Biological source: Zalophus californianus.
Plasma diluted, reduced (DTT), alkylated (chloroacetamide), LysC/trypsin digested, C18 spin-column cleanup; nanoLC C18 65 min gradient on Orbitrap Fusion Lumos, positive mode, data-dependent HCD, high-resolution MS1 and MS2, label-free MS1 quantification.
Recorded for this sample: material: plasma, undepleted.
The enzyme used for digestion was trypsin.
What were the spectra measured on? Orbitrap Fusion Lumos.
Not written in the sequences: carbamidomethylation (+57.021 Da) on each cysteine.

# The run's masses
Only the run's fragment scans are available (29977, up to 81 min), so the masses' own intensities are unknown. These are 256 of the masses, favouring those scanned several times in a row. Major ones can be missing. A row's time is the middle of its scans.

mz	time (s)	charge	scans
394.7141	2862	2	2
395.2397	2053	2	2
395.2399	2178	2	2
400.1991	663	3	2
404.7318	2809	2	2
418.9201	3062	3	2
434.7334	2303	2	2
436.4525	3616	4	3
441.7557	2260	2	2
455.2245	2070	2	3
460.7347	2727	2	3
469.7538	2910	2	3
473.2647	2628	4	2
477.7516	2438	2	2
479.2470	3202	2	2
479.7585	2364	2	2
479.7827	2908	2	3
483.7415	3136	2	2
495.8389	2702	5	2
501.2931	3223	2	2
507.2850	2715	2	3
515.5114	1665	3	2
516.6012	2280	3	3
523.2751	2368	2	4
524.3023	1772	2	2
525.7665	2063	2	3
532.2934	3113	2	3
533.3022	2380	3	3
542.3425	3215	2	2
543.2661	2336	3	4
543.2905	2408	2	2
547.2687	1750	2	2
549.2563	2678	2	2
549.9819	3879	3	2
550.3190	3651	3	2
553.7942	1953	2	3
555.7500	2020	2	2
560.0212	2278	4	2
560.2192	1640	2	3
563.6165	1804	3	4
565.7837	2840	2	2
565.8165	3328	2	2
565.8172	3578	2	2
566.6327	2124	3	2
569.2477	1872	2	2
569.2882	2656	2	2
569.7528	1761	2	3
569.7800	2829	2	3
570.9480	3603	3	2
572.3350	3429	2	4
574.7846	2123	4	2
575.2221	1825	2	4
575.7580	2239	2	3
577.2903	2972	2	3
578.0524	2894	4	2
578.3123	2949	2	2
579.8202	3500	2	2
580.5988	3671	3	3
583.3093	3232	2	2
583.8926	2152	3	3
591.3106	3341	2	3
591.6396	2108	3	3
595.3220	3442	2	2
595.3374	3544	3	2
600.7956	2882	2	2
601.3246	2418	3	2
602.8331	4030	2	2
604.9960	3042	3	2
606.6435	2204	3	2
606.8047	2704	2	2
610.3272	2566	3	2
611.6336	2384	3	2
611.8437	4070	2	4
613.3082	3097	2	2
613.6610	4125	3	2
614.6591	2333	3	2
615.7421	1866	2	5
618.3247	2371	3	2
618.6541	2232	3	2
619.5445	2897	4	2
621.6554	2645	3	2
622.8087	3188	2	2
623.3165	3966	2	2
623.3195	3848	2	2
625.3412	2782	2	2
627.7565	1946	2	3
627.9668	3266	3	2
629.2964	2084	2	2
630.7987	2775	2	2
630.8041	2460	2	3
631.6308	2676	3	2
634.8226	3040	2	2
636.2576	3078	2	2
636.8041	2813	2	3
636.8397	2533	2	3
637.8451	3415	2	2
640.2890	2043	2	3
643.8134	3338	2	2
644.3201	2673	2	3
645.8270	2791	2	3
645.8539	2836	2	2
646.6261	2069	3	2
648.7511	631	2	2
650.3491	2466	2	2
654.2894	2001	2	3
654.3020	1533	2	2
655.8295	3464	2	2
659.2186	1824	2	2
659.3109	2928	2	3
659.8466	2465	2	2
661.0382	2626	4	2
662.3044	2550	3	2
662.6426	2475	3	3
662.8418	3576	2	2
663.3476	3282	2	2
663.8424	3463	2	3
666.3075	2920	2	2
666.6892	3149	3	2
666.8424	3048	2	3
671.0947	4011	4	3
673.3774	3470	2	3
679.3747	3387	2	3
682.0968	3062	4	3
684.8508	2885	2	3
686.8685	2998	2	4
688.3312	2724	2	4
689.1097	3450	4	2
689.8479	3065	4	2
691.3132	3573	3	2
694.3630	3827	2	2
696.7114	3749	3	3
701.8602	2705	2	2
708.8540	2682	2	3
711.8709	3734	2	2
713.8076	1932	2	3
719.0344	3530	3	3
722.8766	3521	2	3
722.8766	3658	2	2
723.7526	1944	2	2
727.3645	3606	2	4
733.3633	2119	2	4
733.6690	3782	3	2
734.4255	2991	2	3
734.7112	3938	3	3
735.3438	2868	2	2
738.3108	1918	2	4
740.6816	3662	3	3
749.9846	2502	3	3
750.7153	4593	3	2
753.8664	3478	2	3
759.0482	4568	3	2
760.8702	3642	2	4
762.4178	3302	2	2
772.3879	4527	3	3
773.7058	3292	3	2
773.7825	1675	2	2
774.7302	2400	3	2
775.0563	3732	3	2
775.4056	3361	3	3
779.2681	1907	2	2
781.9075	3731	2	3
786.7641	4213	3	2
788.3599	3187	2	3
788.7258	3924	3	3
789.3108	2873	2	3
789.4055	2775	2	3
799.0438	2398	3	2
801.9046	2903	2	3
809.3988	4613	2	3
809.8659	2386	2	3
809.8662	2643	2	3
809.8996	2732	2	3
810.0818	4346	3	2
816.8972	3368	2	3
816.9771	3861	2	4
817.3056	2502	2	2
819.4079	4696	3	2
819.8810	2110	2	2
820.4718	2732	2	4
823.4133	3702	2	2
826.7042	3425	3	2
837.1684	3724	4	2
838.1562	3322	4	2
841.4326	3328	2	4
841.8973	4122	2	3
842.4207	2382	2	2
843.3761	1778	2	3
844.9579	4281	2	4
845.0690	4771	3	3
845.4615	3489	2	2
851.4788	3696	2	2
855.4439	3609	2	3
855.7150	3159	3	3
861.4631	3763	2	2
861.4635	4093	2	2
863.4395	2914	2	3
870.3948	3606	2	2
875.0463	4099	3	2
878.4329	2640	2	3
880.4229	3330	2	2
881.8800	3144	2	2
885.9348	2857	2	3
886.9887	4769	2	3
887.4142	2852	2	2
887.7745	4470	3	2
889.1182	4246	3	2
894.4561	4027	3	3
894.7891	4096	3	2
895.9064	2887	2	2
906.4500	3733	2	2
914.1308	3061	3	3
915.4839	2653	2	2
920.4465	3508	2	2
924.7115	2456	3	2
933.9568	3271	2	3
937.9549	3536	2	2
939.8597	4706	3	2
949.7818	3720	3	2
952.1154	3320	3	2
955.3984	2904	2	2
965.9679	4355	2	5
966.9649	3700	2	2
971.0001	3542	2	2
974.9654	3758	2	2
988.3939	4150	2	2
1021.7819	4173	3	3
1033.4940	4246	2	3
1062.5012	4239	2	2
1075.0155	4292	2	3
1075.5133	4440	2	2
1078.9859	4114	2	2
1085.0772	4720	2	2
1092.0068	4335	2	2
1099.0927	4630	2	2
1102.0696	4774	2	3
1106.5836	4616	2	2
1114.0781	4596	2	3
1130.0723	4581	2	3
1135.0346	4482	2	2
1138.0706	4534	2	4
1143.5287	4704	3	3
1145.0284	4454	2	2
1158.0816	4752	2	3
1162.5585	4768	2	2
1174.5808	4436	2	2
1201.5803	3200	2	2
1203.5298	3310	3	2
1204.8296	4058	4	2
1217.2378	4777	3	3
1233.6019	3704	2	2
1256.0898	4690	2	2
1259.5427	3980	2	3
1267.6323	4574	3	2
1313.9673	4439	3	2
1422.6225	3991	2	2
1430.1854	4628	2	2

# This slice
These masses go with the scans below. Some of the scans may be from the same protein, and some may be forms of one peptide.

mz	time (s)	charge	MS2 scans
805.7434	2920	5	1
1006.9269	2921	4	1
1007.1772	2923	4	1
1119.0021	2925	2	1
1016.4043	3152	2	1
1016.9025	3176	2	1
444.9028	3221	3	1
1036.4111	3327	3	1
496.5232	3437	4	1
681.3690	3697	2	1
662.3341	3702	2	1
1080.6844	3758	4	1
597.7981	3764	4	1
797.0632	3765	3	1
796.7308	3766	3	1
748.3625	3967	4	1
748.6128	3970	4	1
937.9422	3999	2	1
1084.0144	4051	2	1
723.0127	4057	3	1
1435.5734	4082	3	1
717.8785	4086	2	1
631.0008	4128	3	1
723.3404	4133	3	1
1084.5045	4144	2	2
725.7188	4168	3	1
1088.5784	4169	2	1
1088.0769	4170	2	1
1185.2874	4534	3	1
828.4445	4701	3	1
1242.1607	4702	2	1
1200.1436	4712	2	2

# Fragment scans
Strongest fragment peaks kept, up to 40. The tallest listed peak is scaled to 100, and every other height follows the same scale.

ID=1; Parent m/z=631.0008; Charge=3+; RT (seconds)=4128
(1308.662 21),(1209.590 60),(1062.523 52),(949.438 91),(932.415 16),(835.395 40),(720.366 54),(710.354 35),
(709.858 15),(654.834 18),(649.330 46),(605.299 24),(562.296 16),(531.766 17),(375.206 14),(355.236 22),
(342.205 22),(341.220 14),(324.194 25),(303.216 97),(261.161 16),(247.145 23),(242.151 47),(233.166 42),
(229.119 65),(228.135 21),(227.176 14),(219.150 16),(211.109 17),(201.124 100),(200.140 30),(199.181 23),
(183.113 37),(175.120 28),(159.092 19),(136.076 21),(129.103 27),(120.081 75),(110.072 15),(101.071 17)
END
Interpreted peaks: Q immonium (101.071), F immonium (120.081), y1+ (175.120), internal-LL-CO (199.181), internal-QV-CO (200.140), a2+ (201.124), b2-H2O+ (211.109), internal-VF-CO (219.150), internal-LL (227.176), internal-QV (228.135), b2+ (229.119), internal-FL-CO (233.166), internal-LQ (242.151), internal-VF (247.145), internal-FL (261.161), y2+ (303.216), b3-H2O+ (324.194), internal-LQV (341.220), b3+ (342.205), internal-LLQ (355.236), internal-QVF (375.206), y10++ (531.766), y5+ (562.296), y11++ (605.299), y6+ (649.330), y12++ (654.834), y13-H2O++ (709.858), y13-NH3++ (710.354), y7+ (720.366), y8+ (835.395), y9-NH3+ (932.415), y9+ (949.438), y10+ (1062.523), y11+ (1209.590), y12+ (1308.662)
ID: EVLLQVFLNDASSGDKR
Confidence in the match: 0.99
Source protein: Apolipoprotein B-100 isoform X2 (APOB, A0A6J2F921)

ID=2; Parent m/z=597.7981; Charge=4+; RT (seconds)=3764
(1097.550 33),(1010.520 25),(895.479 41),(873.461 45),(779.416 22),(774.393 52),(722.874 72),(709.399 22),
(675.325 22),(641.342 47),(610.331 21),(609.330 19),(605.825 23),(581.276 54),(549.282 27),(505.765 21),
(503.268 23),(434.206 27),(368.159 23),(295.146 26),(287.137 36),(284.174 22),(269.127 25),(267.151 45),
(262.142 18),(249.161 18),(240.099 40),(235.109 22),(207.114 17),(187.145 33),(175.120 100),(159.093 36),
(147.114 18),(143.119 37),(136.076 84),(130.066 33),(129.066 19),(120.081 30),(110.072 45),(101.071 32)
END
Interpreted peaks: Q immonium (101.071), H immonium (110.072), Y immonium (136.076), y1+ (147.114), W immonium (159.093), internal-YA-CO (207.114), internal-YA (235.109), b2-H2O+ (240.099), y2+ (284.174), b3-H2O+ (368.159), y8++ (505.765), y9++ (549.282), y10++ (605.825), y11++ (641.342), y5+ (675.325), y12++ (722.874), y6+ (774.393), y13++ (779.416), y7+ (873.461), y8+ (1010.520), y9+ (1097.550)
ID: EQQSWATLYALSHVVNNYHK
Confidence in the match: 0.99
Source protein: Apolipoprotein B-100 isoform X2 (APOB, A0A6J2F921)

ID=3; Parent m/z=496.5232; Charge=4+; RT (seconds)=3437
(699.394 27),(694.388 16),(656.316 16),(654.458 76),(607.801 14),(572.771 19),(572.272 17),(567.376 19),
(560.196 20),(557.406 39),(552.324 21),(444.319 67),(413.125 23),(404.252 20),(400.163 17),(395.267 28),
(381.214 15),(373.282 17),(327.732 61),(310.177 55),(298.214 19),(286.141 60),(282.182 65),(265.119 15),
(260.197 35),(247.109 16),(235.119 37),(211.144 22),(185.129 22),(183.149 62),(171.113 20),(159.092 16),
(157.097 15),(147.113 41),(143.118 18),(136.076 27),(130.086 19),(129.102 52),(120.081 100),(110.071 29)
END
Interpreted peaks: H immonium (110.071), F immonium (120.081), y1-H2O+ (129.102), y1-NH3+ (130.086), y1+ (147.113), internal-GV (157.097), internal-PI-CO (183.149), internal-LA (185.129), internal-PI (211.144), y2+ (260.197), internal-PLA (282.182), internal-LAL (298.214), y6++ (327.732), y3+ (373.282), internal-PLAL (395.267), internal-DHF (400.163), b3+ (413.125), y4+ (444.319), y5+ (557.406), b4+ (560.196), b10++ (572.272), b10++ 13C (572.771), y6+ (654.458), b12-H2O++ (656.316)
ID: CDHFKPISTGVSPLALIK
Confidence in the match: 0.99
Source protein: Apolipoprotein B-100 isoform X2 (APOB, A0A6J2F921)

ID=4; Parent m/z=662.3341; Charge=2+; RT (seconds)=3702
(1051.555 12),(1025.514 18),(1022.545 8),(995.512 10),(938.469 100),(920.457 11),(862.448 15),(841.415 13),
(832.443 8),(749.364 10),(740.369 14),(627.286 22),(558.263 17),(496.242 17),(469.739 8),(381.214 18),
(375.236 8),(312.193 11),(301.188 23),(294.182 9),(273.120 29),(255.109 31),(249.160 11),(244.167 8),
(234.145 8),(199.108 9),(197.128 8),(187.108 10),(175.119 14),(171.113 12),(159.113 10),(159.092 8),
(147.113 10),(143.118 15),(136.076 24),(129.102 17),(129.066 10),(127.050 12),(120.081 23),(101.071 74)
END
Interpreted peaks: Q immonium (101.071), F immonium (120.081), b2-H2O+ (127.050), y1-H2O+ (129.102), y1+ (147.113), internal-PT-CO (171.113), internal-PT (199.108), y2+ (234.145), b3-H2O+ (255.109), b3+ (273.120), internal-LPT-H2O (294.182), internal-LPT (312.193), y3+ (381.214), y8++ (469.739), y4+ (496.242), internal-PTIMD (558.263), y5+ (627.286), y6+ (740.369), y7+ (841.415), y8-H2O+ (920.457), y8+ (938.469), y9+ (1051.555)
ID: GSQLPTIMDFSK
Confidence in the match: 0.99
Source protein: Apolipoprotein B-100 isoform X2 (APOB, A0A6J2F921)

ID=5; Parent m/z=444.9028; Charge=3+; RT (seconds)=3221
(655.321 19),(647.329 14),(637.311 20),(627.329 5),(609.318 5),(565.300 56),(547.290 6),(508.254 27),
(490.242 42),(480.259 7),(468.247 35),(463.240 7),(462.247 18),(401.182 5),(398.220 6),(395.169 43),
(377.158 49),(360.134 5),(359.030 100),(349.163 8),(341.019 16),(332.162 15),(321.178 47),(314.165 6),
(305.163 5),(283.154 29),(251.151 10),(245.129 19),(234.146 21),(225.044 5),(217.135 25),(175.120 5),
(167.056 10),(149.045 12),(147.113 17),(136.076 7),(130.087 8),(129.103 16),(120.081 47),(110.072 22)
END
Interpreted peaks: H immonium (110.072), F immonium (120.081), y1-H2O+ (129.103), y1-NH3+ (130.087), y1+ (147.113), internal-PF-CO (217.135), y2+ (234.146), internal-PF (245.129), internal-HL (251.151), y5++ (283.154), y3+ (321.178), internal-PFS (332.162), b3-H2O+ (377.158), b3+ (395.169), internal-HLF (398.220), y4+ (468.247), a4+ (480.259), b4-H2O+ (490.242), b4+ (508.254), y5-H2O+ (547.290), y5+ (565.300), a5+ (627.329), b5-H2O+ (637.311), b5+ (655.321)
ID: EQHLFLPFSSK
Confidence in the match: 0.99
Source protein: Apolipoprotein B-100 isoform X2 (APOB, A0A6J2F921)

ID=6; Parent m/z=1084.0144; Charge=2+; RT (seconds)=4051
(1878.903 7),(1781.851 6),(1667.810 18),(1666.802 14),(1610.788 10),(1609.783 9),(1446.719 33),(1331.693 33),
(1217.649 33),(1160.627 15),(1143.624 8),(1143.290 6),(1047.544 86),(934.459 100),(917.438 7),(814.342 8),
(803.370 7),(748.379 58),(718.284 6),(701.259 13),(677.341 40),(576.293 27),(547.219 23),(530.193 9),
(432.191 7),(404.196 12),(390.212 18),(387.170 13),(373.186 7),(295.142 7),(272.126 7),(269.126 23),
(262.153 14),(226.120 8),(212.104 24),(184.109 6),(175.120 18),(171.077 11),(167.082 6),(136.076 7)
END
Interpreted peaks: Y immonium (136.076), b2-H2O+ (171.077), y1+ (175.120), internal-PN-CO (184.109), internal-PN (212.104), y2+ (262.153), internal-PNG (269.126), b3-H2O+ (272.126), y3-NH3+ (373.186), y3+ (390.212), internal-PNGY (432.191), internal-PNGYD (547.219), y4+ (576.293), y5+ (677.341), y6+ (748.379), y7-NH3+ (917.438), y7+ (934.459), y8+ (1047.544), y9+ (1160.627), y10+ (1217.649), y11+ (1331.693), y12+ (1446.719), y13+ (1609.783), y13+ 13C (1610.788), y14+ (1666.802), y14+ 13C (1667.810)
ID: TSTPNGYDNGIIWATWQSR
Confidence in the match: 0.99
Source protein: Fibrinogen gamma chain (FGG, A0A6J2DFB1)

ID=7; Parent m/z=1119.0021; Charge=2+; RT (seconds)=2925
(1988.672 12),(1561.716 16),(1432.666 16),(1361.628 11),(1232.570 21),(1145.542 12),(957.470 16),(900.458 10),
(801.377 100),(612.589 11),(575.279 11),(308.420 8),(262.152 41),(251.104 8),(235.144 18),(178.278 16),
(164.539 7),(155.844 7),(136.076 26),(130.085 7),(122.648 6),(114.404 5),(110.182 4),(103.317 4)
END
Interpreted peaks: Y immonium (136.076), a2+ (235.144), internal-YS (251.104), y2+ (262.152), y5+ (575.279), y7+ (801.377), y8+ (900.458), y9+ (957.470), y11+ (1145.542), y12+ (1232.570), y13+ (1361.628), y14+ (1432.666), y15+ (1561.716)
ID: YVYSYEAESSTGVPETPDSR
Confidence in the match: 0.99
Source protein: Apolipoprotein B-100 isoform X2 (APOB, A0A6J2F921)

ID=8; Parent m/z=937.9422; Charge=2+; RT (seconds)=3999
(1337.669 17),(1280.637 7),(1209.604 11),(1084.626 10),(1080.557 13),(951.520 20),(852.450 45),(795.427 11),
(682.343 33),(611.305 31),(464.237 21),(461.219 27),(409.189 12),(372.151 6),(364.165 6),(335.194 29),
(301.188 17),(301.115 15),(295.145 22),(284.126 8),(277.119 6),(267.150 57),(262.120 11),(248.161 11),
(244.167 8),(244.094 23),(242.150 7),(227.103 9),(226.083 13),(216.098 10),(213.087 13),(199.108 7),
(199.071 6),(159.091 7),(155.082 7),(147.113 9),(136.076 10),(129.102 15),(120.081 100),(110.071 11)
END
Interpreted peaks: F immonium (120.081), y1-H2O+ (129.102), y1+ (147.113), internal-NE-CO (216.098), internal-NE-H2O (226.083), internal-GLA (242.150), internal-NE (244.094), y2+ (248.161), internal-FN (262.120), a2+ (267.150), internal-FE (277.119), b2+ (295.145), internal-NEG (301.115), y3+ (335.194), internal-NEGA (372.151), b3+ (409.189), y4+ (464.237), y5+ (611.305), y6+ (682.343), y7+ (795.427), y8+ (852.450), y9+ (951.520), y10+ (1080.557), y11+ (1209.604), y12+ (1280.637), y13+ (1337.669)
ID: FFNEGAEEVGLAFESTK
Confidence in the match: 0.99
Source protein: Apolipoprotein B-100 isoform X2 (APOB, A0A6J2F921)

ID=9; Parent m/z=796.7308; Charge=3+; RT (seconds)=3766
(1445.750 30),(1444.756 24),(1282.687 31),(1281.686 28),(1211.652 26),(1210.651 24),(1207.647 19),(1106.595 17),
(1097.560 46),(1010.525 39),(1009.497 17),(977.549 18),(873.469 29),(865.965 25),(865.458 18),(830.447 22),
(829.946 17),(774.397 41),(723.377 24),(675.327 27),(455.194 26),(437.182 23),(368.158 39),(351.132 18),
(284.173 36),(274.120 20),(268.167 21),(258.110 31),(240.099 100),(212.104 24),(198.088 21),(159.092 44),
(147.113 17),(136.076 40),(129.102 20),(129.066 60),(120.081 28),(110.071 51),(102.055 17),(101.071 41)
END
Same neutral mass as scan 2, at another charge and at about the same time. The peaks in common include that scan's y1+, y2+, y5+, y6+, y7+, y8+ and y9+.
Interpreted peaks: Q immonium (101.071), a1+ (102.055), H immonium (110.071), y1-H2O+ (129.102), Y immonium (136.076), y1+ (147.113), W immonium (159.092), b2-H2O+ (240.099), b2+ (258.110), internal-SW (274.120), y2+ (284.173), b3-H2O+ (368.158), b4-H2O+ (455.194), y5+ (675.327), y6+ (774.397), y14++ (829.946), y14++ 13C (830.447), y15++ (865.458), y15++ 13C (865.965), y7+ (873.469), y8+ (1010.525), y9+ (1097.560), y10+ (1210.651), y10+ 13C (1211.652), y11+ (1281.686), y11+ 13C (1282.687), y12+ (1444.756), y12+ 13C (1445.750)
ID: EQQSWATLYALSHVVNNYHK
Confidence in the match: 0.99
Source protein: Apolipoprotein B-100 isoform X2 (APOB, A0A6J2F921)

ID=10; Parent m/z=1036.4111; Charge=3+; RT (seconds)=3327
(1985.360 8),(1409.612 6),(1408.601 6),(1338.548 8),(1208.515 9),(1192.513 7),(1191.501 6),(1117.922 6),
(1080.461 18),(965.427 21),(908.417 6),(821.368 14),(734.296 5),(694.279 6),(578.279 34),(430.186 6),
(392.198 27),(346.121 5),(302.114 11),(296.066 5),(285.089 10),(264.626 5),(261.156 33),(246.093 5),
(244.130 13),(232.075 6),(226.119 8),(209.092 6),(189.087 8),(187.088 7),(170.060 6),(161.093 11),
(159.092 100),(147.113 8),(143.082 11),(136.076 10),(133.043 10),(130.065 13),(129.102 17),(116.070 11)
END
Interpreted peaks: y1-H2O+ (129.102), C(cam) immonium (133.043), Y immonium (136.076), y1+ (147.113), W immonium (159.092), a2+ (161.093), b2+ (189.087), internal-CA (232.075), y2-NH3+ (244.130), internal-MN (246.093), y2+ (261.156), internal-WD (302.114), internal-NCA (346.121), y3+ (392.198), internal-GWW (430.186), y4+ (578.279), y6+ (821.368), y7+ (908.417), y8+ (965.427), y9+ (1080.461), y10-NH3+ (1191.501), y10-NH3+ 13C (1192.513), y10+ (1208.515), y12+ (1408.601), y12+ 13C (1409.612)
ID: STWDNDNDKYEGNCAEQDGSGWWMNK
Confidence in the match: 0.90
Source protein: Fibrinogen gamma chain (FGG, A0A6J2DFB1)

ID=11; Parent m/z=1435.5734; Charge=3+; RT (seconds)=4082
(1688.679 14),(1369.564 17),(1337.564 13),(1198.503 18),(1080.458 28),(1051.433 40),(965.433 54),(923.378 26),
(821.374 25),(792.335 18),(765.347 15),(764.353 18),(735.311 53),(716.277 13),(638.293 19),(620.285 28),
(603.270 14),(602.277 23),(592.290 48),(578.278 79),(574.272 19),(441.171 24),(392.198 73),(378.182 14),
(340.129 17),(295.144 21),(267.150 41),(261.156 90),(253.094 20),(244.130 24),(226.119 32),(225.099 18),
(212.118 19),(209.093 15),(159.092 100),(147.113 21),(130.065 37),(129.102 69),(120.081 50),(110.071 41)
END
Compared with scan 10, this peptide measures about 1197.49 Da heavier. Shared peaks include that scan's y1+, y2+, y3+, y4+, y6+, y8+ and y9+.
Interpreted peaks: H immonium (110.071), F immonium (120.081), y1-H2O+ (129.102), y1+ (147.113), W immonium (159.092), internal-SH (225.099), y2-NH3+ (244.130), internal-HN(+0.98) (253.094), y2+ (261.156), a2+ (267.150), b2+ (295.144), internal-SHN(+0.98) (340.129), b3-H2O+ (378.182), y3+ (392.198), internal-TSHN(+0.98) (441.171), y4+ (578.278), a5+ (592.290), b5-H2O+ (602.277), b5+ (620.285), b6+ (735.311), y5+ (764.353), b7+ (792.335), y6+ (821.374), b8+ (923.378), y8+ (965.433), b9+ (1051.433), y9+ (1080.458), b10+ (1198.503), y11+ (1337.564), b12-NH3+ (1369.564)
ID: FFTSHN(+0.98)GMQFSTWDNDNDKYEGNCAEQDGSGWWMNK
Confidence in the match: 0.90
Source protein: Fibrinogen gamma chain (FGG, A0A6J2DFB1)

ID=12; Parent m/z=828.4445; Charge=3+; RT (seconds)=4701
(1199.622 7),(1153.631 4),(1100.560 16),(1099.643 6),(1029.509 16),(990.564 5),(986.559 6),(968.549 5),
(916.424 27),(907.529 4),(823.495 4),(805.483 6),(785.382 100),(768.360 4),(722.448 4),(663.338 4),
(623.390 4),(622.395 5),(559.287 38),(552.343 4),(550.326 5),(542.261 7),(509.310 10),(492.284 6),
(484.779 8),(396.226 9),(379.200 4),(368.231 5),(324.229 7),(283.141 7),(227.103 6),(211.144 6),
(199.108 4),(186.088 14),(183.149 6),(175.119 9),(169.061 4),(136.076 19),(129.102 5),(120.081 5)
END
Interpreted peaks: Y immonium (136.076), b2-NH3+ (169.061), y1+ (175.119), internal-PL-CO (183.149), b2+ (186.088), internal-PE-CO (199.108), internal-PL (211.144), internal-PE (227.103), b3+ (283.141), internal-PLL (324.229), a4+ (368.231), b4-NH3+ (379.200), b4+ (396.226), b5-NH3+ (492.284), b5+ (509.310), y5-NH3+ (542.261), internal-PLLID (552.343), y5+ (559.287), b6+ (622.395), y7-NH3+ (768.360), y7+ (785.382), b9+ (907.529), y8+ (916.424), b10-H2O+ (990.564), y9+ (1029.509), b11-H2O+ (1153.631), y11+ (1199.622)
ID: ANPLLIDAVTYLVALMPEPSAER
Confidence in the match: 0.99
Source protein: Apolipoprotein B-100 isoform X2 (APOB, A0A6J2F921)

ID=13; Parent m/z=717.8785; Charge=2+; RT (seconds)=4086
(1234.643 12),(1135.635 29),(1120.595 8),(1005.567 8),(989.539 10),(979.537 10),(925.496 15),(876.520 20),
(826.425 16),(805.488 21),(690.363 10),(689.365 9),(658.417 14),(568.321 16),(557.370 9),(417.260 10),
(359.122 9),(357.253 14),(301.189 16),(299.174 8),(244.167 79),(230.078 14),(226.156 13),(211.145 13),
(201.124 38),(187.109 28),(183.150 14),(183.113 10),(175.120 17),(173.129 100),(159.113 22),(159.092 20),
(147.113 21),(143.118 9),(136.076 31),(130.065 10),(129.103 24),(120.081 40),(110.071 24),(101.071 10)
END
Interpreted peaks: F immonium (120.081), y1-H2O+ (129.103), y1+ (147.113), a2+ (173.129), b2-H2O+ (183.113), internal-LP-CO (183.150), b2+ (201.124), internal-LP (211.145), y2-H2O+ (226.156), internal-ND (230.078), y2+ (244.167), y3+ (357.253), internal-NDE (359.122), y5+ (557.370), y6+ (658.417), y7+ (805.488), y8+ (876.520), y9+ (1005.567), y10+ (1120.595), y11+ (1234.643)
ID: SLNDEAFTSLLPK
Confidence in the match: 0.99
Source protein: Apolipoprotein B-100 isoform X2 (APOB, A0A6J2F921)

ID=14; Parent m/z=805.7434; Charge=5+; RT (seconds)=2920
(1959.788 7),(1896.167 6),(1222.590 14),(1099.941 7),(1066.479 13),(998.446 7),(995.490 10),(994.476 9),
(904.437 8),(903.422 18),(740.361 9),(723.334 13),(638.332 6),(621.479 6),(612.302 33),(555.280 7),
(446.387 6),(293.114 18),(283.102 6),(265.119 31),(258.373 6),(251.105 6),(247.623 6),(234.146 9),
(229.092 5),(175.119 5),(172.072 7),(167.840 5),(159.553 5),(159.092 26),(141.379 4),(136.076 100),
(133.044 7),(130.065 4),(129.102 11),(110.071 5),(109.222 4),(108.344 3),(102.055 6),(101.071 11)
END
Interpreted peaks: Q immonium (101.071), E immonium (102.055), H immonium (110.071), y1-H2O+ (129.102), C(cam) immonium (133.044), Y immonium (136.076), W immonium (159.092), internal-GN (172.072), y2+ (234.146), internal-YS (251.105), a2+ (265.119), b2+ (293.114), y5+ (555.280), y6+ (612.302), y7-NH3+ (723.334), y7+ (740.361), y8+ (903.422), y9+ (1066.479), y11+ (1222.590)
ID: YEGNCAEQDGSGWWMNKCHAGHLNGVYYQGGTYSK
Confidence in the match: 0.60
Source protein: Fibrinogen gamma chain (FGG, A0A6J2DFB1), if the peptide is right

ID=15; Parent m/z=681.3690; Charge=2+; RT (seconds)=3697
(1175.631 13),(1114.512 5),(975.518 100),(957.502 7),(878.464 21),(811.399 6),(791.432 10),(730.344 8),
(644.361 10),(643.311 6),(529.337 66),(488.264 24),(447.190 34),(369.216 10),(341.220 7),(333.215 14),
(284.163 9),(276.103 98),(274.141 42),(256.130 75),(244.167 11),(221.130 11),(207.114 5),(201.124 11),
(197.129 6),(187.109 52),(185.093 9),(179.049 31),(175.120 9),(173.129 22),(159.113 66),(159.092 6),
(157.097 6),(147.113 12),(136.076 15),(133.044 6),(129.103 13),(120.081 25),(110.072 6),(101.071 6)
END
Interpreted peaks: F immonium (120.081), y1-H2O+ (129.103), y1+ (147.113), internal-PS-CO (157.097), a2+ (159.113), internal-SL-CO (173.129), internal-PS (185.093), b2+ (187.109), internal-PV (197.129), internal-SL (201.124), b3-H2O+ (256.130), b3+ (274.141), internal-PVS (284.163), y3+ (333.215), b4-H2O+ (369.216), internal-PSFD (447.190), y9++ (488.264), y5+ (529.337), internal-PSFDPV (643.311), y6+ (644.361), y7+ (791.432), y8+ (878.464), y9-H2O+ (957.502), y9+ (975.518), y11+ (1175.631)
ID: SVSLPSFDPVSVK
Confidence in the match: 0.99
Source protein: Apolipoprotein B-100 isoform X2 (APOB, A0A6J2F921)

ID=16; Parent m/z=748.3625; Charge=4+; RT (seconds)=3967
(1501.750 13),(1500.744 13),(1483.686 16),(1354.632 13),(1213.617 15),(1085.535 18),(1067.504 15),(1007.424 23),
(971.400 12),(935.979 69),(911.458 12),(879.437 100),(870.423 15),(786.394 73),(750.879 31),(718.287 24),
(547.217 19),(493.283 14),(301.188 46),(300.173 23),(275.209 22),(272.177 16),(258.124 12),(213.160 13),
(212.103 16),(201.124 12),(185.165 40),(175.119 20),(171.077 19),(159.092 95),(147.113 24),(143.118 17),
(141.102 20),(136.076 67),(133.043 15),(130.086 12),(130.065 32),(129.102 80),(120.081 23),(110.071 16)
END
Interpreted peaks: y1-H2O+ (129.102), y1-NH3+ (130.086), Y immonium (136.076), y1+ (147.113), W immonium (159.092), b2-H2O+ (171.077), internal-PN (212.103), internal-WA (258.124), internal-IW-CO (272.177), y2+ (275.209), internal-IW (300.173), y4+ (493.283), internal-PNGYD (547.217), y11++ (750.879), y12++ (786.394), y13-H2O++ (870.423), y13++ (879.437), y14++ (935.979), y9+ (1213.617), y11+ (1500.744), y11+ 13C (1501.750)
ID: TSTPNGYDNGIIWATWQSRWYSMKK
Confidence in the match: 0.90
Source protein: Fibrinogen gamma chain (FGG, A0A6J2DFB1)

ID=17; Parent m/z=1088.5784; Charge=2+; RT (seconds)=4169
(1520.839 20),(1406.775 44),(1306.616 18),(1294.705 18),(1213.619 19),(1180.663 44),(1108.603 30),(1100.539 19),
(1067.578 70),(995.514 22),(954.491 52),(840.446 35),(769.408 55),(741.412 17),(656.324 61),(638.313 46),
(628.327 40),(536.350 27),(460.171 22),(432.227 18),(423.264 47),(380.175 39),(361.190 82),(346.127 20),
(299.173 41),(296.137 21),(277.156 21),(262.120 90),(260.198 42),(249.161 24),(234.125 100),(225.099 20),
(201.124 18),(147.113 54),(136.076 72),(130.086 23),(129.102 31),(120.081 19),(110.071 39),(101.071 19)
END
Interpreted peaks: H immonium (110.071), F immonium (120.081), y1-H2O+ (129.102), y1-NH3+ (130.086), Y immonium (136.076), y1+ (147.113), internal-SH (225.099), a2+ (234.125), internal-LY-CO (249.161), y2+ (260.198), b2+ (262.120), internal-LY (277.156), internal-ASH (296.137), internal-IAN (299.173), internal-SEE (346.127), b3+ (361.190), y3+ (423.264), b4+ (432.227), internal-NSEE (460.171), y4+ (536.350), a6+ (628.327), b6-H2O+ (638.313), b6+ (656.324), a7+ (741.412), b7+ (769.408), b8+ (840.446), b9+ (954.491), y8+ (995.514), b10+ (1067.578), y9+ (1108.603), b11+ (1180.663), b12+ (1294.705), y12+ (1406.775)
ID: NFVASHIANILNSEELYIK with an M+1 precursor
Confidence in the match: 0.99
Source protein: Apolipoprotein B-100 isoform X2 (APOB, A0A6J2F921)

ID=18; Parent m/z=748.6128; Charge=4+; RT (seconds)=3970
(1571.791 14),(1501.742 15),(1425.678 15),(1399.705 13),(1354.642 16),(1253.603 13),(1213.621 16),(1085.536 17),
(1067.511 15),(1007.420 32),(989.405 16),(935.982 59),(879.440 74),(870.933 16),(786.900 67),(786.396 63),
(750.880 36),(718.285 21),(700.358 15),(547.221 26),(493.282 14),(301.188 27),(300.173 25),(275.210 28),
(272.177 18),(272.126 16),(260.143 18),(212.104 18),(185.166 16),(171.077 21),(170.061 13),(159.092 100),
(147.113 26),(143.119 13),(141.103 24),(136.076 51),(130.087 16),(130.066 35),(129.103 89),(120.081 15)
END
Interpreted peaks: y1-H2O+ (129.103), y1-NH3+ (130.087), Y immonium (136.076), y1+ (147.113), W immonium (159.092), b2-H2O+ (171.077), internal-PN (212.104), internal-MK (260.143), b3-H2O+ (272.126), internal-IW-CO (272.177), y2+ (275.210), internal-IW (300.173), y4+ (493.282), internal-PNGYD (547.221), y10++ (700.358), y11++ (750.880), y12++ (786.396), y12++ 13C (786.900), y13-NH3++ (870.933), y13++ (879.440), y14++ (935.982), b10-H2O+ (989.405), b10+ (1007.420), y9+ (1213.621), y10+ (1399.705), y12+ (1571.791)
ID: TSTPNGYDNGIIWATWQSRWYSMKK with an M+1 precursor
Confidence in the match: 0.85
Source protein: Fibrinogen gamma chain (FGG, A0A6J2DFB1)

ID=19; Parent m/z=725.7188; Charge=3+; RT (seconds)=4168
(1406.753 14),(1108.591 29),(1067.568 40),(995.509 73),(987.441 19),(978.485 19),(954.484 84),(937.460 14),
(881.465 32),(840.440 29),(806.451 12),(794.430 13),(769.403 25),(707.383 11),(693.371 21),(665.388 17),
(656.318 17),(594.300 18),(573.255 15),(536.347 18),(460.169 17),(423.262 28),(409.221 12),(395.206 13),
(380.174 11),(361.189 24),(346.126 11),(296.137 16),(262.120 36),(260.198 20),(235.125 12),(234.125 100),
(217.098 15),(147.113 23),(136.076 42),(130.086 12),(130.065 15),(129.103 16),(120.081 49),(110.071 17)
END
Interpreted peaks: H immonium (110.071), F immonium (120.081), y1-H2O+ (129.103), y1-NH3+ (130.086), Y immonium (136.076), y1+ (147.113), a2+ (234.125), y2+ (260.198), b2+ (262.120), internal-ASH (296.137), internal-SEE (346.126), b3+ (361.189), internal-VASH (395.206), internal-ASHI (409.221), y3+ (423.262), internal-NSEE (460.169), y4+ (536.347), b6+ (656.318), y5+ (665.388), b7+ (769.403), y6+ (794.430), b8+ (840.440), y7+ (881.465), b9-NH3+ (937.460), b9+ (954.484), y8-NH3+ (978.485), y8+ (995.509), b10+ (1067.568), y9+ (1108.591), y12+ (1406.753)
ID: NFVASHIANILNSEELYIK
Confidence in the match: 0.99
Source protein: Apolipoprotein B-100 isoform X2 (APOB, A0A6J2F921)

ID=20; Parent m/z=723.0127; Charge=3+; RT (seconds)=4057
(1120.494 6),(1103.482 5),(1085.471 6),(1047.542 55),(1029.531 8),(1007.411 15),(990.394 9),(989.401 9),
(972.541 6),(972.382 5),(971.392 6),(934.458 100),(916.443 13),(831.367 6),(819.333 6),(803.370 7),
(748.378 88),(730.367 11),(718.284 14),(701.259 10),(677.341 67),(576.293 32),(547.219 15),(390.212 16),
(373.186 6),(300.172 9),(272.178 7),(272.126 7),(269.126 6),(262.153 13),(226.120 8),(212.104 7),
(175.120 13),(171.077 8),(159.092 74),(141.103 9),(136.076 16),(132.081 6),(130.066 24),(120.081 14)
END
Same neutral mass as scan 6, in a different charge state and at about the same time. Recurring here: scan 6's y1+, y2+, y3+, y4+, y5+, y6+, y7+ and y8+.
Interpreted peaks: Y immonium (136.076), W immonium (159.092), b2-H2O+ (171.077), y1+ (175.120), internal-PN (212.104), y2+ (262.153), internal-PNG (269.126), b3-H2O+ (272.126), internal-IW-CO (272.178), internal-IW (300.172), y3-NH3+ (373.186), y3+ (390.212), internal-PNGYD (547.219), y4+ (576.293), y5+ (677.341), y6-H2O+ (730.367), y6+ (748.378), y7-H2O+ (916.443), y7+ (934.458), b10-H2O+ (989.401), b10-NH3+ (990.394), b10+ (1007.411), y8-H2O+ (1029.531), y8+ (1047.542), b11+ (1120.494)
ID: TSTPNGYDNGIIWATWQSR
Confidence in the match: 0.99
Source protein: Fibrinogen gamma chain (FGG, A0A6J2DFB1)

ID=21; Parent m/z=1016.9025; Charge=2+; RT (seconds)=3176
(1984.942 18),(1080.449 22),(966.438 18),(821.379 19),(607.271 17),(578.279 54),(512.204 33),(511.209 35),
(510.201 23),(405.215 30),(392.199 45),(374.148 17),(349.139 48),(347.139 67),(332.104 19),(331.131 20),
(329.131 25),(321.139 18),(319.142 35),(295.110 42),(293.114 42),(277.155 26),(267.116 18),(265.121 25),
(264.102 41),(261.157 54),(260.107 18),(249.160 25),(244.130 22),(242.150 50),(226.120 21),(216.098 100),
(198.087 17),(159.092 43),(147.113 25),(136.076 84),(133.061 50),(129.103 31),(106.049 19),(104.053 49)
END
Interpreted peaks: M immonium (104.053), y1-H2O+ (129.103), Y immonium (136.076), y1+ (147.113), W immonium (159.092), y2-NH3+ (244.130), y2+ (261.157), a2+ (265.121), b2+ (293.114), internal-GNC (332.104), y3+ (392.199), y4+ (578.279), y6+ (821.379), y9+ (1080.449)
ID: YEGNCAEQDGSGWWMNK with an M+1 precursor
Confidence in the match: 0.90
Source protein: Fibrinogen gamma chain (FGG, A0A6J2DFB1)

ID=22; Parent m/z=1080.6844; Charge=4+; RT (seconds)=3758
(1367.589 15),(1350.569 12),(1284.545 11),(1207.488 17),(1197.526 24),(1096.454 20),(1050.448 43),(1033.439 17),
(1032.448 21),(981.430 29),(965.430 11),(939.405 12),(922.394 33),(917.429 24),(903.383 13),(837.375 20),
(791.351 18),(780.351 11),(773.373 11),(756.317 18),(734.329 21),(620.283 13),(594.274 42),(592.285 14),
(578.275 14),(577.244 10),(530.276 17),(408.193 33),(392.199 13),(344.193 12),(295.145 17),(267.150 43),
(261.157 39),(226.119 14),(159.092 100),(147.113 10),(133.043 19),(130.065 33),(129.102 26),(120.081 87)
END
Against scan 11, this peptide measures about 15.01 Da heavier. The peaks in common include that scan's b2+, b5+, y1+ and y2+.
Interpreted peaks: F immonium (120.081), y1-H2O+ (129.102), C(cam) immonium (133.043), y1+ (147.113), W immonium (159.092), y2+ (261.157), a2+ (267.150), b2+ (295.145), y3-CH4SO+ (344.193), y3+ (408.193), y4-CH4SO+ (530.276), y4-NH3+ (577.244), y4+ (594.274), b5+ (620.283), b6+ (734.329), y6-CH4SO+ (773.373), y5+ (780.351), b7+ (791.351), y6+ (837.375), y8-CH4SO+ (917.429), b8+ (922.394), y8+ (981.430), b9-H2O+ (1032.448), b9+ (1050.448), y9+ (1096.454), b10+ (1197.526), y10-NH3+ (1207.488), b11+ (1284.545), b12-H2O+ (1367.589)
ID: FFTSHNGMQFSTWDNDNDKYEGNCAEQDGSGWWM(+15.99)NK
Confidence in the match: 0.80
Competing matches: FFTSHNGMQFSTWDNDNDKYEGNCAEQDGSGWW(+15.99)MNK (prob. 0.05)
The doubt is over which residue is modified.
Source protein: Fibrinogen gamma chain (FGG, A0A6J2DFB1)

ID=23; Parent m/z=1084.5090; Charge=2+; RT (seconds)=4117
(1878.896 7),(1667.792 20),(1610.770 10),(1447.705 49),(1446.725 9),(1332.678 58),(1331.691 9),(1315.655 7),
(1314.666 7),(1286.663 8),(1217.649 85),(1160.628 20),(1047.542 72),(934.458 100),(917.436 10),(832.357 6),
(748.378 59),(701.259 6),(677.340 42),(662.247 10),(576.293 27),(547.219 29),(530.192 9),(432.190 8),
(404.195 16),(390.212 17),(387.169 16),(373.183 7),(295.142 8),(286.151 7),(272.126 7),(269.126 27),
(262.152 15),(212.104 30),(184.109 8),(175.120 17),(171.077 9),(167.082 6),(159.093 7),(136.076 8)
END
Compared with scan 20, the neutral mass is about 0.99 Da heavier. Recurring here: that scan's y1+, y2+, y3+, y4+, y5+, y6+, y7+ and y8+.
Interpreted peaks: Y immonium (136.076), W immonium (159.093), b2-H2O+ (171.077), y1+ (175.120), internal-PN-CO (184.109), internal-PN (212.104), y2+ (262.152), internal-PNG (269.126), b3-H2O+ (272.126), y3-NH3+ (373.183), y3+ (390.212), internal-PNGY (432.190), internal-PNGYD (547.219), y4+ (576.293), internal-PNGYDN(+0.98) (662.247), y5+ (677.340), y6+ (748.378), y7-NH3+ (917.436), y7+ (934.458), y8+ (1047.542), y9+ (1160.628), y10+ (1217.649), y11-H2O+ (1314.666), y11-NH3+ (1315.655), y11+ (1332.678), y12+ (1447.705), y13+ (1610.770), y14+ (1667.792), y16+ (1878.896)
ID: TSTPNGYDN(+0.98)GIIWATWQSR
Confidence in the match: 0.99
Source protein: Fibrinogen gamma chain (FGG, A0A6J2DFB1)

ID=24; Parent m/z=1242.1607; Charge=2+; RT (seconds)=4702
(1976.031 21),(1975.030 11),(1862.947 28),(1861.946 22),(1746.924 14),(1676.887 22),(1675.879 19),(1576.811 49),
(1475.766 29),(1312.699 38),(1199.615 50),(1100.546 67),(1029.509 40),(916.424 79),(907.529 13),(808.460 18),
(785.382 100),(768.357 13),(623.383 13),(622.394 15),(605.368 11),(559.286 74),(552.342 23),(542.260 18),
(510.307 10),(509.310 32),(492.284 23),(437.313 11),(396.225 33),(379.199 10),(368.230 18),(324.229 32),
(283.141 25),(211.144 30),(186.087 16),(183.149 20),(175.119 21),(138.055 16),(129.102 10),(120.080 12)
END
The same neutral mass as scan 12, at another charge and at about the same time. The peaks in common include that scan's b6+, b9+, y1+, y5+, y7+, y8+, y9+ and y11+.
Interpreted peaks: y1+ (175.119), internal-PL-CO (183.149), b2+ (186.087), internal-PL (211.144), b3+ (283.141), internal-PLL (324.229), a4+ (368.230), b4-NH3+ (379.199), b4+ (396.225), internal-PLLI (437.313), b5-NH3+ (492.284), b5+ (509.310), y5-NH3+ (542.260), internal-PLLID (552.342), y5+ (559.286), b6-NH3+ (605.368), b6+ (622.394), internal-PLLIDA (623.383), y7-NH3+ (768.357), y7+ (785.382), b8+ (808.460), b9+ (907.529), y8+ (916.424), y9+ (1029.509), y10+ (1100.546), y11+ (1199.615), y12+ (1312.699), y13+ (1475.766), y14+ (1576.811), y15+ (1675.879), y15+ 13C (1676.887), y16+ (1746.924), y17+ (1861.946), y17+ 13C (1862.947), y18+ (1975.030), y18+ 13C (1976.031)
ID: ANPLLIDAVTYLVALMPEPSAER
Confidence in the match: 0.99
Source protein: Apolipoprotein B-100 isoform X2 (APOB, A0A6J2F921)

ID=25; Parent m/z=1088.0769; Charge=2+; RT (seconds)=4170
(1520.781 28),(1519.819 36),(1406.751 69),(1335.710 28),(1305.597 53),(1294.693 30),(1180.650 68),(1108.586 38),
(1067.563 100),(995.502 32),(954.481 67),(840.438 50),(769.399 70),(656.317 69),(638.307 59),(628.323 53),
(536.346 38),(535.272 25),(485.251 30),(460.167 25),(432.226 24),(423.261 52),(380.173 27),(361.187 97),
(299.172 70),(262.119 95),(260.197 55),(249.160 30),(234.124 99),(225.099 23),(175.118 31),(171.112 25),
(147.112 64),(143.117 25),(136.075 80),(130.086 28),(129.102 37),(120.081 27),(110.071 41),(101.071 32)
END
The same neutral mass as scan 19, in a different charge state and at about the same time. The peaks in common include scan 19's b10+, y1+, y2+, y3+, y4+, y8+, y9+ and y12+.
Interpreted peaks: H immonium (110.071), F immonium (120.081), y1-H2O+ (129.102), y1-NH3+ (130.086), Y immonium (136.075), internal-VA-CO (143.117), y1+ (147.112), internal-VA (171.112), internal-SH (225.099), a2+ (234.124), y2+ (260.197), b2+ (262.119), internal-IAN (299.172), b3+ (361.187), y3+ (423.261), b4+ (432.226), internal-NSEE (460.167), y4+ (536.346), a6+ (628.323), b6-H2O+ (638.307), b6+ (656.317), b7+ (769.399), b8+ (840.438), b9+ (954.481), y8+ (995.502), b10+ (1067.563), y9+ (1108.586), b11+ (1180.650), b12+ (1294.693), y11+ (1335.710), y12+ (1406.751)
ID: NFVASHIANILNSEELYIK
Confidence in the match: 0.99
Source protein: Apolipoprotein B-100 isoform X2 (APOB, A0A6J2F921)

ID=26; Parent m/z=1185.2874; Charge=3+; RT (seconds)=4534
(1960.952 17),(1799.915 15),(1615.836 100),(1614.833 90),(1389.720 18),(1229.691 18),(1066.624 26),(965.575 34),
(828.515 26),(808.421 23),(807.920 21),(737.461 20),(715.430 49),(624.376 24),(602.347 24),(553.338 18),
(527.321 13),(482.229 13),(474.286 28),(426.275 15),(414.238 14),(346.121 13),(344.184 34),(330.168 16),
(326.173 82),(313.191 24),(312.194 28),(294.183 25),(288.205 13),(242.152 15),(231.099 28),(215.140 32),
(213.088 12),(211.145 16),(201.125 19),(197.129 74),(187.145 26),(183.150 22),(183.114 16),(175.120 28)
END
Interpreted peaks: y1+ (175.120), internal-PI-CO (183.150), a2+ (187.145), b2-H2O+ (197.129), internal-PI (211.145), internal-TE-H2O (213.088), b2+ (215.140), internal-TE (231.099), internal-LQ (242.152), y2+ (288.205), internal-PIT-H2O (294.183), internal-PIT (312.194), internal-LQA (313.191), b3-H2O+ (326.173), internal-TEV (330.168), b3+ (344.184), internal-QCG (346.121), internal-TLQA (414.238), internal-LQAL (426.275), y3+ (474.286), internal-PITLQ (553.338), y4+ (602.347), internal-PITLQA (624.376), y5+ (715.430), y12++ (807.920), y12++ 13C (808.421), y6+ (828.515), y7+ (965.575), y8+ (1066.624), y9+ (1229.691), y10+ (1389.720), y12+ (1614.833), y12+ 13C (1615.836), y14+ (1799.915)
ID: LTEVSSPITLQALIQCGQPQCYTHILQWLR
Confidence in the match: 0.90
Source protein: Apolipoprotein B-100 isoform X2 (APOB, A0A6J2F921)

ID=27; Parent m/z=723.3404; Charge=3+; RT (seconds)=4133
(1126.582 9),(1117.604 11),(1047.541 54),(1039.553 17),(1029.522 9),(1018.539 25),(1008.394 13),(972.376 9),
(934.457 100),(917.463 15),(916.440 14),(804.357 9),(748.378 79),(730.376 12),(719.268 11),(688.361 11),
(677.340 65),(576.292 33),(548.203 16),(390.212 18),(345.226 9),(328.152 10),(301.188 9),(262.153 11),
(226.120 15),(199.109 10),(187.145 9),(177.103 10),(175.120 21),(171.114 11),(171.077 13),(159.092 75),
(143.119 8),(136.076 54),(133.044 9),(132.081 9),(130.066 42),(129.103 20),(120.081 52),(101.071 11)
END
Interpreted peaks: Q immonium (101.071), Y immonium (136.076), internal-GI-CO (143.119), W immonium (159.092), b2-H2O+ (171.077), internal-GI (171.114), y1+ (175.120), internal-TP (199.109), y2+ (262.153), y3+ (390.212), internal-PN(+0.98)GYD (548.203), y4+ (576.292), y5+ (677.340), y6+ (748.378), y7-H2O+ (916.440), y7+ (934.457), b10+ (1008.394), y8-H2O+ (1029.522), y8+ (1047.541)
ID: TSTPN(+0.98)GYDNGIIWATWQSR
Confidence in the match: 0.50
Competing matches: TSTPNGYDN(+0.98)GIIWATWQSR (prob. 0.45)
The doubt is over which residue is modified.
Source protein: Fibrinogen gamma chain (FGG, A0A6J2DFB1)

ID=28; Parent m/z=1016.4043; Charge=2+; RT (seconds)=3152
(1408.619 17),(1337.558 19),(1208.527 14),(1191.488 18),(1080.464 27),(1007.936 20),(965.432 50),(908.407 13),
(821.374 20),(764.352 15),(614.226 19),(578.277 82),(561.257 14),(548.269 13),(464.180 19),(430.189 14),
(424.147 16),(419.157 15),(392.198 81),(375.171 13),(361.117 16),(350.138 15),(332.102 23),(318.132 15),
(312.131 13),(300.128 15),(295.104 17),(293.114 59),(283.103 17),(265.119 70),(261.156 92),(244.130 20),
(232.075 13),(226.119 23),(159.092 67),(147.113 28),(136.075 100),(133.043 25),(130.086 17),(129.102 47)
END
Against scan 10, the neutral mass is about 1075.42 Da lighter. Recurring here: scan 10's y3+, y4+, y6+, y7+, y8+, y9+, y10+ and y12+.
Interpreted peaks: y1-H2O+ (129.102), y1-NH3+ (130.086), C(cam) immonium (133.043), Y immonium (136.075), y1+ (147.113), W immonium (159.092), internal-CA (232.075), y2-NH3+ (244.130), y2+ (261.156), a2+ (265.119), b2+ (293.114), internal-GNC (332.102), b3+ (350.138), internal-CAE (361.117), y3-NH3+ (375.171), y3+ (392.198), internal-GWW (430.189), b4+ (464.180), y4-NH3+ (561.257), y4+ (578.277), y5+ (764.352), y6+ (821.374), y7+ (908.407), y8+ (965.432), y9+ (1080.464), y10-NH3+ (1191.488), y10+ (1208.527), y11+ (1337.558), y12+ (1408.619)
ID: YEGNCAEQDGSGWWMNK
Confidence in the match: 0.99
Source protein: Fibrinogen gamma chain (FGG, A0A6J2DFB1)

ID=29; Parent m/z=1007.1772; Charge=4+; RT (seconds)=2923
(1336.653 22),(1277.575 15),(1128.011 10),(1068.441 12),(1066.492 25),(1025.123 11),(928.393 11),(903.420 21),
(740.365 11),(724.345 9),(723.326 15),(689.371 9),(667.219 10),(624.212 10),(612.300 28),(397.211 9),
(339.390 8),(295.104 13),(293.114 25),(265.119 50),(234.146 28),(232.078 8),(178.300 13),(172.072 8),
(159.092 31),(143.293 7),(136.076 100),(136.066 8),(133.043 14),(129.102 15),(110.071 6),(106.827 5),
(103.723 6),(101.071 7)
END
Interpreted peaks: Q immonium (101.071), H immonium (110.071), y1-H2O+ (129.102), C(cam) immonium (133.043), Y immonium (136.076), W immonium (159.092), internal-GN (172.072), internal-CA (232.078), y2+ (234.146), a2+ (265.119), b2+ (293.114), y3+ (397.211), y6+ (612.300), b5+ (624.212), y7-NH3+ (723.326), y7+ (740.365), y8+ (903.420), y27+++ (1025.123), y9+ (1066.492), y22-NH3++ (1277.575)
ID: YEGNCAEQDGSGWWMNKCHAGHLNGVYYQGGTYSK with an M+1 precursor
Confidence in the match: 0.65
Competing matches: YEGNCAEQDGSGWWMNKCHAGHLN(+0.98)GVYYQGGTYSK (prob. 0.20)
Either deamidation, or the instrument picked a heavier isotope.
Source protein: Fibrinogen gamma chain (FGG, A0A6J2DFB1)

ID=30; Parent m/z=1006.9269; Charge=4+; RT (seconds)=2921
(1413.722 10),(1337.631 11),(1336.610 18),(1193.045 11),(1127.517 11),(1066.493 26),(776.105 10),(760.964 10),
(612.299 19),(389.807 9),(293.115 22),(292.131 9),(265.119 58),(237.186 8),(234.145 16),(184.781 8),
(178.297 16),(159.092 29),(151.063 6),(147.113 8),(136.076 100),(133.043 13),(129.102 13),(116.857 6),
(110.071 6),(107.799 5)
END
Interpreted peaks: H immonium (110.071), y1-H2O+ (129.102), C(cam) immonium (133.043), Y immonium (136.076), y1+ (147.113), W immonium (159.092), y2+ (234.145), a2+ (265.119), internal-YQ (292.131), b2+ (293.115), y6+ (612.299), y9+ (1066.493), y20++ (1127.517), y21++ (1193.045), y12+ (1336.610)
ID: YEGNCAEQDGSGWWMNKCHAGHLNGVYYQGGTYSK
Confidence in the match: 0.60
Source protein: Fibrinogen gamma chain (FGG, A0A6J2DFB1), if the peptide is right

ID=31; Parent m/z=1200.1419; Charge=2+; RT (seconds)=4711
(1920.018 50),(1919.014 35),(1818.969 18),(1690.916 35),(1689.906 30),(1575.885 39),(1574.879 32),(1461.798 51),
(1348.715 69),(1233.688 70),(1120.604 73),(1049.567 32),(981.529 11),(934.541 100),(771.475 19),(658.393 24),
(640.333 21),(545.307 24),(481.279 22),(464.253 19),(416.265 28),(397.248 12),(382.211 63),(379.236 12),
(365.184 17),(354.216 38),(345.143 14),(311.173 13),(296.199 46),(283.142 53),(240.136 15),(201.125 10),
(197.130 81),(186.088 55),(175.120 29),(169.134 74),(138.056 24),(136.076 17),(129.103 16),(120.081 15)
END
Interpreted peaks: Y immonium (136.076), internal-PV-CO (169.134), y1+ (175.120), b2+ (186.088), internal-PV (197.130), internal-VT (201.125), b3+ (283.142), internal-PVV (296.199), internal-NPV (311.173), internal-TQD (345.143), a4+ (354.216), b4-NH3+ (365.184), b4+ (382.211), internal-PVVT (397.248), y3+ (416.265), b5-NH3+ (464.253), b5+ (481.279), y4+ (545.307), internal-PVVTQD (640.333), y5+ (658.393), y6+ (771.475), y7+ (934.541), y8+ (1049.567), y9+ (1120.604), y10+ (1233.688), y11+ (1348.715), y12+ (1461.798), y13+ (1574.879), y13+ 13C (1575.885), y14+ (1689.906), y14+ 13C (1690.916), y16+ (1919.014), y16+ 13C (1920.018)
ID: ANPVVTQDLLDIADYLLEQIR
Confidence in the match: 0.99
Source protein: Apolipoprotein B-100 isoform X2 (APOB, A0A6J2F921)

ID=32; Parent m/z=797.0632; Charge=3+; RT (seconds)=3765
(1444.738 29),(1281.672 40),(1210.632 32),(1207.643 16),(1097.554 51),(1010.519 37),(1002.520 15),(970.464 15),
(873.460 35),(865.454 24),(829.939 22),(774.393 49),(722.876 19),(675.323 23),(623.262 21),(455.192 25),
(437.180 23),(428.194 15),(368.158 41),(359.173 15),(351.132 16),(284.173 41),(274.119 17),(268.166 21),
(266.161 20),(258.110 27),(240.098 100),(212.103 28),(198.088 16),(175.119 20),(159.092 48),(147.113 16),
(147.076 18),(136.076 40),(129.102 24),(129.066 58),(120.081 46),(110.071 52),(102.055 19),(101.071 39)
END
Interpreted peaks: Q immonium (101.071), a1+ (102.055), H immonium (110.071), y1-H2O+ (129.102), Y immonium (136.076), y1+ (147.113), W immonium (159.092), b2-H2O+ (240.098), b2+ (258.110), y2-H2O+ (266.161), internal-SW (274.119), y2+ (284.173), internal-WAT (359.173), b3-H2O+ (368.158), b4-H2O+ (455.192), y5+ (675.323), y12++ (722.876), y6+ (774.393), y14++ (829.939), y15++ (865.454), y7+ (873.460), y8+ (1010.519), y9+ (1097.554), y10+ (1210.632), y11+ (1281.672), y12+ (1444.738)
ID: EQQSWATLYALSHVVNNYHK with an M+1 precursor
Confidence in the match: 0.99
Source protein: Apolipoprotein B-100 isoform X2 (APOB, A0A6J2F921)

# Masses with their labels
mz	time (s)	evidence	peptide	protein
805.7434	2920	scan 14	YEGNCAEQDGSGWWMNKCHAGHLNGVYYQGGTYSK (uncertain)	FGG, if the peptide is right
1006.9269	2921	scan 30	YEGNCAEQDGSGWWMNKCHAGHLNGVYYQGGTYSK (uncertain)	FGG, if the peptide is right
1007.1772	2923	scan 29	YEGNCAEQDGSGWWMNKCHAGHLNGVYYQGGTYSK with an M+1 precursor (uncertain)	FGG
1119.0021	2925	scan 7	YVYSYEAESSTGVPETPDSR	APOB
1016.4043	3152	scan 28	YEGNCAEQDGSGWWMNK	FGG
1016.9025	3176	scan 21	YEGNCAEQDGSGWWMNK with an M+1 precursor	FGG
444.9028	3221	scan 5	EQHLFLPFSSK	APOB
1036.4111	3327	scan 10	STWDNDNDKYEGNCAEQDGSGWWMNK	FGG
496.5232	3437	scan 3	CDHFKPISTGVSPLALIK	APOB
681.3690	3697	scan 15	SVSLPSFDPVSVK	APOB
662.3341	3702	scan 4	GSQLPTIMDFSK	APOB
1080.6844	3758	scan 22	FFTSHNGMQFSTWDNDNDKYEGNCAEQDGSGWWM(+15.99)NK (site uncertain)	FGG
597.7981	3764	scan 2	EQQSWATLYALSHVVNNYHK	APOB
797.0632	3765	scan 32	EQQSWATLYALSHVVNNYHK with an M+1 precursor	APOB
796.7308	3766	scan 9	EQQSWATLYALSHVVNNYHK	APOB
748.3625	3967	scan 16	TSTPNGYDNGIIWATWQSRWYSMKK	FGG
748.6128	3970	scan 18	TSTPNGYDNGIIWATWQSRWYSMKK with an M+1 precursor	FGG
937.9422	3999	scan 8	FFNEGAEEVGLAFESTK	APOB
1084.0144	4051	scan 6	TSTPNGYDNGIIWATWQSR	FGG
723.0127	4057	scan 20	TSTPNGYDNGIIWATWQSR	FGG
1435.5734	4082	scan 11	FFTSHN(+0.98)GMQFSTWDNDNDKYEGNCAEQDGSGWWMNK	FGG
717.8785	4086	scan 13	SLNDEAFTSLLPK	APOB
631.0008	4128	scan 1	EVLLQVFLNDASSGDKR	APOB
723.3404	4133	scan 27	TSTPN(+0.98)GYDNGIIWATWQSR (site uncertain)	FGG
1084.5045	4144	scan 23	TSTPNGYDN(+0.98)GIIWATWQSR	FGG
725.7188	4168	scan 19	NFVASHIANILNSEELYIK	APOB
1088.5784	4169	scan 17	NFVASHIANILNSEELYIK with an M+1 precursor	APOB
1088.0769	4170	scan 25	NFVASHIANILNSEELYIK	APOB
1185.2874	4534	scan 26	LTEVSSPITLQALIQCGQPQCYTHILQWLR	APOB
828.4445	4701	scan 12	ANPLLIDAVTYLVALMPEPSAER	APOB
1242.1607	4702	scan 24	ANPLLIDAVTYLVALMPEPSAER	APOB
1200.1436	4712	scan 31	ANPVVTQDLLDIADYLLEQIR	APOB

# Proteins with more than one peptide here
- Scans 1, 2, 3, 4, 5, 7, 8, 9, 12, 13, 15, 17, 19, 24, 25, 26, 31 and 32: 13 peptides of Apolipoprotein B-100 isoform X2 (APOB, A0A6J2F921). These scans cover residues 48-67, 208-225, 259-269, 294-310, 353-395, 399-421, 431-471, 538-554, 587-605, 617-628 and 638-650 of its 4434 residues.
- Scans 6, 10, 11, 16, 18, 20, 21, 22, 23, 27, 28 and 29: 6 peptides of Fibrinogen gamma chain (FGG, A0A6J2DFB1). These scans cover residues 329-407 of its 445 residues. Scans 14 and 30 may belong here too.